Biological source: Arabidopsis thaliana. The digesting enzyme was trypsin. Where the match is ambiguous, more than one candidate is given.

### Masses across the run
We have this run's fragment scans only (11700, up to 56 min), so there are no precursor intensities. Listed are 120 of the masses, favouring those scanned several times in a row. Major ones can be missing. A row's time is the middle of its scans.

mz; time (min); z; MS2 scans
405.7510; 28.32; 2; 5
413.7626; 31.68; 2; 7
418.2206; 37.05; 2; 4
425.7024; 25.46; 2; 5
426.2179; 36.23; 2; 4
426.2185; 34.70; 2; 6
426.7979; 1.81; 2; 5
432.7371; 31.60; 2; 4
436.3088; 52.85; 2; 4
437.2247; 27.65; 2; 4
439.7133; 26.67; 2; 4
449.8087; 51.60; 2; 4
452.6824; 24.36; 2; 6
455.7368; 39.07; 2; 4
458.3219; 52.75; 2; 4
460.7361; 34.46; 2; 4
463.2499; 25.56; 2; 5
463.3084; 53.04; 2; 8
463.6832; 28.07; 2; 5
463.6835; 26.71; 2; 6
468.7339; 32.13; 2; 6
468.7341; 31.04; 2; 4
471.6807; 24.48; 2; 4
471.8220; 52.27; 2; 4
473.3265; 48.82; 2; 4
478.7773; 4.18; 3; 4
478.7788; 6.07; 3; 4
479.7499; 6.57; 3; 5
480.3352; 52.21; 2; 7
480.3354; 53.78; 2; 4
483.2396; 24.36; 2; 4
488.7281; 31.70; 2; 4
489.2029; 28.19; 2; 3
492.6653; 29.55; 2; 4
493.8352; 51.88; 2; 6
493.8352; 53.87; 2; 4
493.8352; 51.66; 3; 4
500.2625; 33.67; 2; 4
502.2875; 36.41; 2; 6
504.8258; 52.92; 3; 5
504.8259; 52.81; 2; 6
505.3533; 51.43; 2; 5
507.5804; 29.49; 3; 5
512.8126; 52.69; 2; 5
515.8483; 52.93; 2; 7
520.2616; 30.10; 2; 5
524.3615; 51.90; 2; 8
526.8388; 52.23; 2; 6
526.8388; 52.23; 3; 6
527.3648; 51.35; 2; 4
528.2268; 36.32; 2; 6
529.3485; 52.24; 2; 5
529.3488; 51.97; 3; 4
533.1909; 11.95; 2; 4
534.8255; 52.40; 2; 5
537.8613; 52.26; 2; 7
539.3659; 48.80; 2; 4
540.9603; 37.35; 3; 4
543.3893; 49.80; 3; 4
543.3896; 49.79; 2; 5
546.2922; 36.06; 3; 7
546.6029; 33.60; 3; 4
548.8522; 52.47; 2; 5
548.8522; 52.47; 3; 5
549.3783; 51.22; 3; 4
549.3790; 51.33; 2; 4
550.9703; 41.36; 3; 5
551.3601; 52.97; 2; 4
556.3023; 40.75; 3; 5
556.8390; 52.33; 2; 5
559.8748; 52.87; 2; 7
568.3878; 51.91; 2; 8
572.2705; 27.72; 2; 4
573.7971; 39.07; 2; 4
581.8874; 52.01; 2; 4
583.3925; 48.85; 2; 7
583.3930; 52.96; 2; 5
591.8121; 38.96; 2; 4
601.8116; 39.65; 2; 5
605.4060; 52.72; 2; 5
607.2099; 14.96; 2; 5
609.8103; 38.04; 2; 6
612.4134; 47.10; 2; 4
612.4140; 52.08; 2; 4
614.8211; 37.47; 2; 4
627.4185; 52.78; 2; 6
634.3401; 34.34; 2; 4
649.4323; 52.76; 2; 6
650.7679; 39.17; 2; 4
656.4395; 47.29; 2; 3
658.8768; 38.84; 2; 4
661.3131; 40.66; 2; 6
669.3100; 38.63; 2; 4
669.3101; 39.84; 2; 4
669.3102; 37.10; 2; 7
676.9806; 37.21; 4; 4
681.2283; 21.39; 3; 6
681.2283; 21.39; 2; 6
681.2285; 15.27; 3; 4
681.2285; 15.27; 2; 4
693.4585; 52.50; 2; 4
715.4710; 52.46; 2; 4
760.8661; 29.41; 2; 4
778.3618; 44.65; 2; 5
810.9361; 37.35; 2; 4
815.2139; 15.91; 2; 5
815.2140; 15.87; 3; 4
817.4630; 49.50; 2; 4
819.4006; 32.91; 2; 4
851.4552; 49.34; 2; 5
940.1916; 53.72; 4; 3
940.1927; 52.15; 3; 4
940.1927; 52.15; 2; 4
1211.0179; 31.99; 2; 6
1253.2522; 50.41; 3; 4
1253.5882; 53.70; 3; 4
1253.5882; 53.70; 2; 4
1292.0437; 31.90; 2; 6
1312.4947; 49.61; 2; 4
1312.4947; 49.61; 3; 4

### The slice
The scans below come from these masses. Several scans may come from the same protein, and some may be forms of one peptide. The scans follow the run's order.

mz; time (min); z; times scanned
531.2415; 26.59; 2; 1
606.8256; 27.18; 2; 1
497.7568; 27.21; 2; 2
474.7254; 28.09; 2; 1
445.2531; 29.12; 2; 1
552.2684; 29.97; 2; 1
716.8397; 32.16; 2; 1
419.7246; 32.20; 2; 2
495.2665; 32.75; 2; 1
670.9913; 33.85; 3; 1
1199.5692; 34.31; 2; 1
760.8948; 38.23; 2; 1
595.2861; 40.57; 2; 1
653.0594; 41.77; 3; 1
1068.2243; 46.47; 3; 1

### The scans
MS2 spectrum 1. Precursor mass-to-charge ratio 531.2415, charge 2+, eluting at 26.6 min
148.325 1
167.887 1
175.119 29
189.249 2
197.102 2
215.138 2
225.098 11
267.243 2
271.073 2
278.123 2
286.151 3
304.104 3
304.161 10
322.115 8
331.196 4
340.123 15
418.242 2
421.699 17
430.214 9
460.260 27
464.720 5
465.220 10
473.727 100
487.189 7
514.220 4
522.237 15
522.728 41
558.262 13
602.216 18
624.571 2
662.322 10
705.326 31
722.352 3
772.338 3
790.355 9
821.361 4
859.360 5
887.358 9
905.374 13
Potential peptides:
- DSHFDRER: almost certain
Source protein: RNA-binding protein-like protein (At4g28990, F4JM55)
Ions assigned: 473.727 = y(7)^2, 522.728 = precursor-NH3^2, 705.326 = y(5)-NH3, 175.119 = y(1), 460.260 = y(3), 602.216 = b(5), 421.699 = y(6)-NH3^2, 340.123 = b(3), 522.237 = precursor-H2O^2, 558.262 = y(4)-NH3, 225.098 = int(SH), 304.161 = y(2), 887.358 = b(7), 430.214 = y(6)^2, 322.115 = b(3)-H2O, 487.189 = b(4), 859.360 = a(7), 464.720 = y(7)-H2O^2, 722.352 = y(5), 286.151 = y(2)-H2O, 197.102 = int(SH-CO)

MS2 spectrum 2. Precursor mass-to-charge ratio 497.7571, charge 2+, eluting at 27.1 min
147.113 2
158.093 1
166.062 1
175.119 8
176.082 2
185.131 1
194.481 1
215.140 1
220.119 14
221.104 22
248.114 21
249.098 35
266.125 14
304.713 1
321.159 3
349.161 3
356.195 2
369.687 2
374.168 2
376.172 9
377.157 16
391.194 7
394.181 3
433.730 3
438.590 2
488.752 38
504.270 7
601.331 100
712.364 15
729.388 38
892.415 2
Potential peptides:
- QHQPLSER: almost certain
Source protein: AAA-type ATPase family protein (At1g24290, O48696)
Ions assigned: 601.331 = y(5), 488.752 = precursor-H2O^2, 729.388 = y(6), 249.098 = b(2)-NH3, 248.114 = b(2)-H2O, 377.157 = b(3)-NH3, 712.364 = y(6)-NH3, 266.125 = b(2), 376.172 = b(3)-H2O, 175.119 = y(1), 391.194 = y(3), 394.181 = b(3), 433.730 = y(7)^2, 356.195 = y(6)-H2O^2, 374.168 = y(3)-NH3, 158.093 = y(1)-NH3

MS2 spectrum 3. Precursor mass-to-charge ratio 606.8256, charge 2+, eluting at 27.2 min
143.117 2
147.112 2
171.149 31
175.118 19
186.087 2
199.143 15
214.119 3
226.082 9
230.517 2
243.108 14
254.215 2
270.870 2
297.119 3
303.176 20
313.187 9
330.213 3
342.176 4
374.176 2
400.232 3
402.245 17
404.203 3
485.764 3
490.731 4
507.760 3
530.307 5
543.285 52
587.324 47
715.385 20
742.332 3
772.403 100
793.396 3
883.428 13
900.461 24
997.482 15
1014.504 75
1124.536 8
Potential peptides:
- VVNQGQGQVQR: almost certain
Source protein: Calmodulin-like protein 12 (CML12, P25071)
Ions assigned: 772.403 = y(7), 1014.504 = y(9), 587.324 = y(5), 171.149 = a(2), 900.461 = y(8), 715.385 = y(6), 303.176 = y(2), 175.118 = y(1), 402.245 = y(3), 199.143 = b(2), 997.482 = y(9)-NH3, 243.108 = int(NQ), 883.428 = y(8)-NH3, 313.187 = b(3), 530.307 = y(4), 342.176 = int(VNQ), 793.396 = b(8)-H2O, 507.760 = y(9)^2, 214.119 = int(VN), 186.087 = int(QG)

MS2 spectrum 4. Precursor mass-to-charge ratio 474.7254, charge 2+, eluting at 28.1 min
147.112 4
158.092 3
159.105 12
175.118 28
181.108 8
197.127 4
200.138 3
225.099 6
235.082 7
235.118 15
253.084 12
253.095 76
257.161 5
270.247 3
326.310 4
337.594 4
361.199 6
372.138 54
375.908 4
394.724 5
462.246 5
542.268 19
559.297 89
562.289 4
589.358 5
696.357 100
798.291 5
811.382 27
Potential peptides:
- HDHPTWR: almost certain
Source protein: RNA-binding protein-like protein (At4g28990, F4JM55)
Ions assigned: 696.357 = y(5), 559.297 = y(4), 253.095 = b(2), 372.138 = b(3)-H2O, 175.118 = y(1), 811.382 = y(6), 542.268 = y(4)-NH3, 235.118 = int(HP), 235.082 = b(2)-H2O, 225.099 = a(2), 361.199 = y(2), 462.246 = y(3), 158.092 = y(1)-NH3

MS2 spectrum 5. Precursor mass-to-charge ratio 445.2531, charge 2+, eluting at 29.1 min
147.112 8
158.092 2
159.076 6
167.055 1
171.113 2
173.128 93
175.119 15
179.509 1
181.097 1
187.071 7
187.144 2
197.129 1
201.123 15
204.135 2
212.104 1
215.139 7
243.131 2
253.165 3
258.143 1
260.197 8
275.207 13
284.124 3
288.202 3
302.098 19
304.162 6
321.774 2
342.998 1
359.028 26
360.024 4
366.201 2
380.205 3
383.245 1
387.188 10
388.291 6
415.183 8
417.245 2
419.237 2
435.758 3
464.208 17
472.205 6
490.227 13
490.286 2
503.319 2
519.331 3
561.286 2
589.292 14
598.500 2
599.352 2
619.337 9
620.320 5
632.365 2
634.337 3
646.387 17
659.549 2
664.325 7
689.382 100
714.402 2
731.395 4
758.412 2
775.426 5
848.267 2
Potential peptides:
- SIGEDIKK: almost certain
Source protein: DEAD-box ATP-dependent RNA helicase 34 (RH34, Q9C8J1)
Ions assigned: 689.382 = y(6), 173.128 = a(2), 302.098 = int(GED), 201.123 = b(2), 275.207 = y(2), 387.188 = b(4), 147.112 = y(1), 415.183 = int(IGED), 187.071 = int(GE), 388.291 = y(3), 159.076 = int(GE-CO), 632.365 = y(5), 503.319 = y(4), 171.113 = int(IG), 258.143 = b(3)

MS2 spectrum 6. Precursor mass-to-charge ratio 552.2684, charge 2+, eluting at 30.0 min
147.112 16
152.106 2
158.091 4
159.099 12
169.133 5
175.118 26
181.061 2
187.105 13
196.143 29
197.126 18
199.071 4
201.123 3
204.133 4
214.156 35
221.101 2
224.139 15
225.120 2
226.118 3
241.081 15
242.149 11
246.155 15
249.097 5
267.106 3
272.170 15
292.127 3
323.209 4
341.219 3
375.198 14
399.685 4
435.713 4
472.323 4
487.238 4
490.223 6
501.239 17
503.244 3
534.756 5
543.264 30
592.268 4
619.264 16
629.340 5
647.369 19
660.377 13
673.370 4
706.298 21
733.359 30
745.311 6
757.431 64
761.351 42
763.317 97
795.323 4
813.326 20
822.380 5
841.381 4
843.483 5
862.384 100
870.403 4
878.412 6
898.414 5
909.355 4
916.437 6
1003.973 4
Potential peptides:
- QIVGSEDEAR: almost certain
Source protein: Multiple organellar RNA editing factor 8, chloroplastic/mitochondrial (MORF8, Q9LKA5)
Ions assigned: 862.384 = y(8), 763.317 = y(7), 214.156 = a(2), 543.264 = precursor-H2O^2, 175.118 = y(1), 706.298 = y(6), 619.264 = y(5), 246.155 = y(2), 224.139 = b(2)-H2O, 375.198 = y(3), 242.149 = b(2), 490.223 = y(4), 745.311 = y(7)-H2O, 323.209 = b(3)-H2O, 158.091 = y(1)-NH3, 341.219 = b(3), 225.120 = b(2)-NH3

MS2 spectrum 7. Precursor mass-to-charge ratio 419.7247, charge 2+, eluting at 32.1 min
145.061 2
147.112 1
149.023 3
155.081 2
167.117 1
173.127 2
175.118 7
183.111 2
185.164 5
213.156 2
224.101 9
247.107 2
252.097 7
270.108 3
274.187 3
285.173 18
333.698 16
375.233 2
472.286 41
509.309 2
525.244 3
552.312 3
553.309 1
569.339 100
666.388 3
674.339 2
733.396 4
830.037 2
Potential peptides:
- DGPPPSLR: almost certain
Source protein: RNA-binding protein-like protein (At4g28990, F4JM55)
Ions assigned: 569.339 = y(5), 472.286 = y(4), 285.173 = y(5)^2, 333.698 = y(6)^2, 175.118 = y(1), 252.097 = b(3)-H2O, 666.388 = y(6), 270.108 = b(3), 552.312 = y(5)-NH3, 155.081 = int(GP), 375.233 = y(3), 145.061 = a(2)

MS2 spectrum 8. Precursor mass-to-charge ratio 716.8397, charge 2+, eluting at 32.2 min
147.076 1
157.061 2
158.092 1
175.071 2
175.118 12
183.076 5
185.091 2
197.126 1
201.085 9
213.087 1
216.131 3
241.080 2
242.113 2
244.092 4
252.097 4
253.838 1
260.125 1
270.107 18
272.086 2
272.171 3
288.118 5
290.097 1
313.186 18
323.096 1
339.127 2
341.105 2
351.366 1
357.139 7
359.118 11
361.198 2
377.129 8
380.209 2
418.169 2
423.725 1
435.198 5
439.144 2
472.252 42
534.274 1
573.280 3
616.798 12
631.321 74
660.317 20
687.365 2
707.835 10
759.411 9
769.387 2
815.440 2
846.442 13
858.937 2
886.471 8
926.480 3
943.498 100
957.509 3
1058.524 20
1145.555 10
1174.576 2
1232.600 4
Potential peptides:
- (+42.01)-ASSSDPSKPVMER: almost certain
Source protein: Uncharacterized protein (AXX17_At1g62740, A0A178WF68)
Ions assigned: 943.498 = y(8), 631.321 = y(5), 472.252 = y(8)^2, 1058.524 = y(9), 660.317 = y(12)^2, 270.107 = b(3)-H2O, 313.186 = int(PSK), 846.442 = y(7), 175.118 = y(1), 616.798 = y(11)^2, 707.835 = precursor-H2O^2, 1145.555 = y(10), 759.411 = y(6), 201.085 = b(2), 377.129 = int(SSSD), 357.139 = b(4)-H2O, 288.118 = b(3), 183.076 = b(2)-H2O, 435.198 = y(3), 1232.600 = y(11), 573.280 = y(10)^2, 926.480 = y(8)-NH3, 216.131 = int(SK), 185.091 = int(PS), 157.061 = int(SS-H2O), 175.071 = int(SS), 272.086 = int(SSD-H2O), 418.169 = y(3)-NH3, 380.209 = y(6)^2, 534.274 = y(4), 423.725 = y(7)^2, 260.125 = a(3), 290.097 = int(SSD), 158.092 = y(1)-NH3, 197.126 = int(PV), 213.087 = int(DP), 147.076 = int(SS-CO)

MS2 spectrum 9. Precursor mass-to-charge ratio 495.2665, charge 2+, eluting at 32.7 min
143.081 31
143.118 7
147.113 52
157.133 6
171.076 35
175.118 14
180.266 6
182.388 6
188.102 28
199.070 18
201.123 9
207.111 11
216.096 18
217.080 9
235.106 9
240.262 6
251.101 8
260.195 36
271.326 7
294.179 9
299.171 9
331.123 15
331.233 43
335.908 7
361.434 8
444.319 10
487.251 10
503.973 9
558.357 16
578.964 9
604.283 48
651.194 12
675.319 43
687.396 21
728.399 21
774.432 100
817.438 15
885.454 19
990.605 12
Potential peptides:
- NTSENIALK: almost certain
Source protein: Conserved oligomeric Golgi complex subunit 6 (COG6, Q6NMI3)
Ions assigned: 774.432 = y(7), 147.113 = y(1), 331.233 = y(3), 260.195 = y(2), 188.102 = a(2), 687.396 = y(6), 216.096 = b(2), 199.070 = b(2)-NH3, 558.357 = y(5), 331.123 = int(SEN), 444.319 = y(4), 217.080 = int(SE), 299.171 = int(NIA)

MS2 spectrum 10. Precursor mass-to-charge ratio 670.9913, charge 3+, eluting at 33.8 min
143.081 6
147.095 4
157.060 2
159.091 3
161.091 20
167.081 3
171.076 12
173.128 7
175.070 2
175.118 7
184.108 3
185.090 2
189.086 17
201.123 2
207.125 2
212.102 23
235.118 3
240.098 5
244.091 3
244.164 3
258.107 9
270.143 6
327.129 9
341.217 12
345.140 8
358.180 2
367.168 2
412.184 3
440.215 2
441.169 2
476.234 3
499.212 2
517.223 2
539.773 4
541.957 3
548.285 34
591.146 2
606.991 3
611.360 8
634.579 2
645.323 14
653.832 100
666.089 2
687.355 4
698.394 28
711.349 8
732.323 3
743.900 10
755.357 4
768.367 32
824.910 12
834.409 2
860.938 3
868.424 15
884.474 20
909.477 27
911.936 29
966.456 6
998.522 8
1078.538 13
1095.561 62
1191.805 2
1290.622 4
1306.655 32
Potential peptides:
- TSSSLNDPNPNWSNRPPK: almost certain
Source protein: Multiple organellar RNA editing factor 8, chloroplastic/mitochondrial (MORF8, Q9LKA5)
Ions assigned: 653.832 = y(11)^2, 1095.561 = y(9), 548.285 = y(9)^2, 1306.655 = y(11), 768.367 = y(13)^2, 911.936 = y(16)^2, 698.394 = y(6), 212.102 = int(PN), 884.474 = y(7), 161.091 = a(2), 189.086 = b(2), 868.424 = y(15)^2, 645.323 = y(11)-NH3^2, 1078.538 = y(9)-NH3, 824.910 = y(14)^2, 341.217 = y(3), 171.076 = b(2)-H2O, 327.129 = int(NDP), 258.107 = b(3)-H2O, 998.522 = y(8), 345.140 = b(4)-H2O, 711.349 = y(12)^2, 611.360 = y(5), 173.128 = int(SL-CO), 539.773 = y(9)-NH3^2, 755.357 = int(PNWSNR), 159.091 = immonium W, 244.164 = y(2), 184.108 = int(PN-CO), 476.234 = b(5), 358.180 = int(SNR), 175.070 = int(SS), 201.123 = int(SL), 440.215 = int(LNDP), 441.169 = int(NDPN), 157.060 = int(SS-H2O)

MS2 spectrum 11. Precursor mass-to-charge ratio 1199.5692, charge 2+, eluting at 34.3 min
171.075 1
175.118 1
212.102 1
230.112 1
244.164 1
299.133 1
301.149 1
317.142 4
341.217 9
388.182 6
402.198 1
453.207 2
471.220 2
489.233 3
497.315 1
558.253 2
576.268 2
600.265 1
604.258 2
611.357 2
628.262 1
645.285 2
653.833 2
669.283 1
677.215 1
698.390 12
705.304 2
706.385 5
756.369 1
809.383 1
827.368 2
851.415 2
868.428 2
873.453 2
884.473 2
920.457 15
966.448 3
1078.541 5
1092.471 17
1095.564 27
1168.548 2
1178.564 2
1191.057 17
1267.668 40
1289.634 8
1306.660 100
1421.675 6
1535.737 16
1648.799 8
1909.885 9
Relative to scan 10, this peptide measures about 387.17 Da heavier. The peaks in common include that scan's y(3), y(5), y(6), y(7), y(9), y(11), y(11)^2 and y(15)^2. Moved by the same mass: that scan's b(2) to 576.268 (b(6) here).
Potential peptides:
- STQATSSSLNDPNPNWSNRPPK: almost certain
Source protein: Multiple organellar RNA editing factor 8, chloroplastic/mitochondrial (MORF8, Q9LKA5)
Ions assigned: 1306.660 = y(11), 1095.564 = y(9), 1191.057 = precursor-NH3^2, 1092.471 = b(11), 1535.737 = y(13), 698.390 = y(6), 1909.885 = y(17), 341.217 = y(3), 1648.799 = y(14), 1289.634 = y(11)-NH3, 388.182 = b(4), 1421.675 = y(12), 1078.541 = y(9)-NH3, 317.142 = b(3), 489.233 = b(5), 471.220 = b(5)-H2O, 645.285 = b(7)-H2O, 558.253 = b(6)-H2O, 611.357 = y(5), 884.473 = y(7), 576.268 = b(6), 653.833 = y(11)^2, 868.428 = y(15)^2, 497.315 = y(4), 171.075 = b(2)-H2O, 212.102 = int(PN), 230.112 = int(TQ), 244.164 = y(2), 301.149 = int(TQA), 299.133 = b(3)-H2O, 402.198 = int(TQAT)

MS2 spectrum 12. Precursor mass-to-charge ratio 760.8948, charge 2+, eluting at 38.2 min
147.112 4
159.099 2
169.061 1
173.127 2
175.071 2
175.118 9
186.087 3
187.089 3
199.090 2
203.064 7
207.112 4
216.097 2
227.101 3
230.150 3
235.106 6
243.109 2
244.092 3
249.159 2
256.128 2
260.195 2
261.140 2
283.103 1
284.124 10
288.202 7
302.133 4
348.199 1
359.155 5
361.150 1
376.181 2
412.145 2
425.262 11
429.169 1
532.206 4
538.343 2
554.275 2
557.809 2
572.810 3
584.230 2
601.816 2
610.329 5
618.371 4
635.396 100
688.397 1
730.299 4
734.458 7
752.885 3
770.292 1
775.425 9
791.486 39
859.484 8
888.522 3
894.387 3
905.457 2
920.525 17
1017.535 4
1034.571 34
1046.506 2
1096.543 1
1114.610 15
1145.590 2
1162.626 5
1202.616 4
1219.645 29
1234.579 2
Potential peptides:
- DSVGQNEGVPLHLR: almost certain
Source protein: AAA-type ATPase family protein (At1g24290, O48696)
Ions assigned: 635.396 = y(5), 791.486 = y(7), 1034.571 = y(9), 1219.645 = y(11), 920.525 = y(8), 425.262 = y(3), 284.124 = b(3)-H2O, 175.118 = y(1), 734.458 = y(6), 288.202 = y(2), 203.064 = b(2), 1162.626 = y(10), 610.329 = y(11)^2, 359.155 = b(4), 1202.616 = y(11)-NH3, 1017.535 = y(9)-NH3, 618.371 = y(5)-NH3, 302.133 = b(3), 730.299 = b(7), 244.092 = int(NE), 186.087 = int(GQ), 572.810 = y(10)-H2O^2, 601.816 = y(11)-NH3^2, 538.343 = y(4), 584.230 = b(6)-NH3, 216.097 = int(NE-CO), 175.071 = a(2), 1145.590 = y(10)-NH3, 243.109 = int(QN), 429.169 = int(GQNE), 770.292 = b(8)-NH3, 348.199 = int(PLH)

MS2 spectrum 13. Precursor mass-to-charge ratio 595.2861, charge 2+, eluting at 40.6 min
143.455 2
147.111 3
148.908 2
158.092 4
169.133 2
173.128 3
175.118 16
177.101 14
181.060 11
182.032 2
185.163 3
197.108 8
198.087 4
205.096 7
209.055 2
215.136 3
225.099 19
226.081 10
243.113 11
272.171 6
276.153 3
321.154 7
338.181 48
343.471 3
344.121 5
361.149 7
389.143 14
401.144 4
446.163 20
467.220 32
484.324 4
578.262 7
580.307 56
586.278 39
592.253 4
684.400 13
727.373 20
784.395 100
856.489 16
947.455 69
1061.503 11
Potential peptides:
- QNYGFIEYR: almost certain
Source protein: Splicing factor 3B subunit 4 (AT9943_LOCUS7050, A0A7G2E980)
Ions assigned: 784.395 = y(6), 947.455 = y(7), 580.307 = y(4), 338.181 = y(2), 586.278 = precursor-H2O^2, 467.220 = y(3), 727.373 = y(5), 446.163 = b(4)-NH3, 225.099 = b(2)-H2O, 175.118 = y(1), 177.101 = int(GF-CO), 389.143 = b(3)-NH3, 1061.503 = y(8), 226.081 = b(2)-NH3, 321.154 = y(2)-NH3, 205.096 = int(GF), 592.253 = b(5)-H2O, 158.092 = y(1)-NH3

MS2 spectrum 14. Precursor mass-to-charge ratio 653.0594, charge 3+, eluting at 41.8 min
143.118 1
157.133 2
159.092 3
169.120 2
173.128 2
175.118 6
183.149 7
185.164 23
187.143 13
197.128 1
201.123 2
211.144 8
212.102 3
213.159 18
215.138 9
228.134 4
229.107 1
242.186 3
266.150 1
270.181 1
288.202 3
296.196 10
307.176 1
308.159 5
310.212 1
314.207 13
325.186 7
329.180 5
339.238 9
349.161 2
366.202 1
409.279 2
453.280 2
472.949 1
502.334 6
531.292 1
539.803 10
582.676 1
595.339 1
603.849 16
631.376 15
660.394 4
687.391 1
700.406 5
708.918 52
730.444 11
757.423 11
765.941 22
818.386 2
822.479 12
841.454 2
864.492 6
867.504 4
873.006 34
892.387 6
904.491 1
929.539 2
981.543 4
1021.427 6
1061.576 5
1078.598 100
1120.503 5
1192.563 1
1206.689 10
Potential peptides:
- VLTLNPLKPNHVETLLR: almost certain
Source protein: AAA-type ATPase family protein (At1g24290, O48696)
Ions assigned: 1078.598 = y(9), 708.918 = y(12)^2, 873.006 = y(15)^2, 185.164 = a(2), 765.941 = y(13)^2, 213.159 = b(2), 603.849 = y(10)^2, 631.376 = y(5), 314.207 = b(3), 187.143 = int(LT-CO), 822.479 = y(14)^2, 757.423 = y(13)-NH3^2, 730.444 = y(6), 539.803 = y(9)^2, 296.196 = b(3)-H2O, 1206.689 = y(10), 215.138 = int(LT), 339.238 = int(PLK), 211.144 = int(PL), 325.186 = int(LNP), 183.149 = int(PL-CO), 864.492 = y(15)-NH3^2, 175.118 = y(1), 502.334 = y(4), 1061.576 = y(9)-NH3, 329.180 = int(TLN), 700.406 = y(12)-NH3^2, 981.543 = y(8), 867.504 = y(7), 660.394 = y(11)^2, 228.134 = int(LN), 212.102 = int(NP), 242.186 = int(LK), 288.202 = y(2), 349.161 = int(PNH), 453.280 = int(NPLK), 409.279 = b(4)-H2O, 929.539 = y(16)^2, 595.339 = y(10)-NH3^2, 531.292 = y(9)-NH3^2, 687.391 = int(PLKPNH), 197.128 = int(LT-H2O)

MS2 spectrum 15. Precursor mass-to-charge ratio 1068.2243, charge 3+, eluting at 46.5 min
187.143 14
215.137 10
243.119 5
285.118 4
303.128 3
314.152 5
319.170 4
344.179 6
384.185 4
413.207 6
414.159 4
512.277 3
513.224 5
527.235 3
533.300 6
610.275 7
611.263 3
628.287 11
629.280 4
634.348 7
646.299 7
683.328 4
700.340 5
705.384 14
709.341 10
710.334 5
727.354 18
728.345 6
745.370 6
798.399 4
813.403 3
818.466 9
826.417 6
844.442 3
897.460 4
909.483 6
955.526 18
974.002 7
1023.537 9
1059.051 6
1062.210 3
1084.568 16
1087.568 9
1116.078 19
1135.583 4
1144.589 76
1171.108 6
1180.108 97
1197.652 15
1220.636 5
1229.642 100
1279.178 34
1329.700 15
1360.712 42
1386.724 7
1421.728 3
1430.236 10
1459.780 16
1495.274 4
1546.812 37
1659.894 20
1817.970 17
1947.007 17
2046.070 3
Potential peptides:
- TLESNTVVAGGGAVESALSVYLEHLATTLGSR: almost certain
Source protein: T-complex protein 1 subunit alpha (CCT1, P28769)
Ions assigned: 1229.642 = y(25)^2, 1180.108 = y(24)^2, 1144.589 = y(23)^2, 1360.712 = y(12), 1546.812 = y(14), 1279.178 = y(26)^2, 1659.894 = y(15), 1116.078 = y(22)^2, 955.526 = y(9), 727.354 = b(7)-H2O, 1947.007 = y(18), 1817.970 = y(17), 1459.780 = y(13), 1084.568 = y(10), 1197.652 = y(11), 1329.700 = y(27)^2, 705.384 = y(7), 187.143 = a(2), 628.287 = b(6)-H2O, 1430.236 = y(29)^2, 215.137 = b(2), 818.466 = y(8), 1087.568 = y(21)^2, 1023.537 = y(19)^2, 974.002 = y(18)^2, 1386.724 = y(28)^2, 646.299 = b(6), 634.348 = y(6), 826.417 = b(8)-H2O, 745.370 = b(7), 1171.108 = y(24)-H2O^2, 909.483 = y(17)^2, 344.179 = b(3), 728.345 = b(7)-NH3, 1059.051 = y(20)^2, 533.300 = y(5), 1220.636 = y(25)-H2O^2, 897.460 = b(9)-H2O, 319.170 = y(3), 285.118 = int(SNT-H2O), 1135.583 = y(23)-H2O^2, 303.128 = int(SNT), 1062.210 = precursor-H2O^3, 844.442 = b(8), 2046.070 = y(19), 1421.728 = y(29)-NH3^2

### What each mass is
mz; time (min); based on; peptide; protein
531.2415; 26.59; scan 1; DSHFDRER; RNA-binding protein-like protein (F4JM55)
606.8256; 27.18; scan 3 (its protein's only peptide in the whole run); VVNQGQGQVQR; CML12 (rests on one peptide)
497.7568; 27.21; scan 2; QHQPLSER; AAA-type ATPase family protein (O48696)
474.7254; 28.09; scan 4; HDHPTWR; RNA-binding protein-like protein (F4JM55)
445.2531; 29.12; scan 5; SIGEDIKK; RH34
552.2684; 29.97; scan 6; QIVGSEDEAR; MORF8
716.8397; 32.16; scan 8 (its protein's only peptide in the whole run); (+42.01)-ASSSDPSKPVMER; Uncharacterized protein (A0A178WF68) (rests on one peptide)
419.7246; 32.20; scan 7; DGPPPSLR; RNA-binding protein-like protein (F4JM55)
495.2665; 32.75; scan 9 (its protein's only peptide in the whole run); NTSENIALK; COG6 (rests on one peptide)
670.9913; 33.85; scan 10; TSSSLNDPNPNWSNRPPK; MORF8
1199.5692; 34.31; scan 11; STQATSSSLNDPNPNWSNRPPK; MORF8
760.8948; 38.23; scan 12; DSVGQNEGVPLHLR; AAA-type ATPase family protein (O48696)
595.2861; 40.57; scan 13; QNYGFIEYR; Splicing factor 3B subunit 4 (A0A7G2E980)
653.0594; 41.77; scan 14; VLTLNPLKPNHVETLLR; AAA-type ATPase family protein (O48696)
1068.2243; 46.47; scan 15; TLESNTVVAGGGAVESALSVYLEHLATTLGSR; CCT1

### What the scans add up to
- Scans 1, 4 and 7: 3 peptides of RNA-binding protein-like protein (At4g28990, F4JM55). These scans cover residues 275-281, 353-360 and 373-380 of its 395 residues.
- Scans 2, 12 and 14: 3 peptides of AAA-type ATPase family protein (At1g24290, O48696). These scans cover residues 99-106, 251-267 and 453-466 of its 525 residues.
- Scans 6, 10 and 11: 3 peptides of Multiple organellar RNA editing factor 8, chloroplastic/mitochondrial (MORF8, Q9LKA5). These scans cover residues 66-87 and 126-135 of its 395 residues.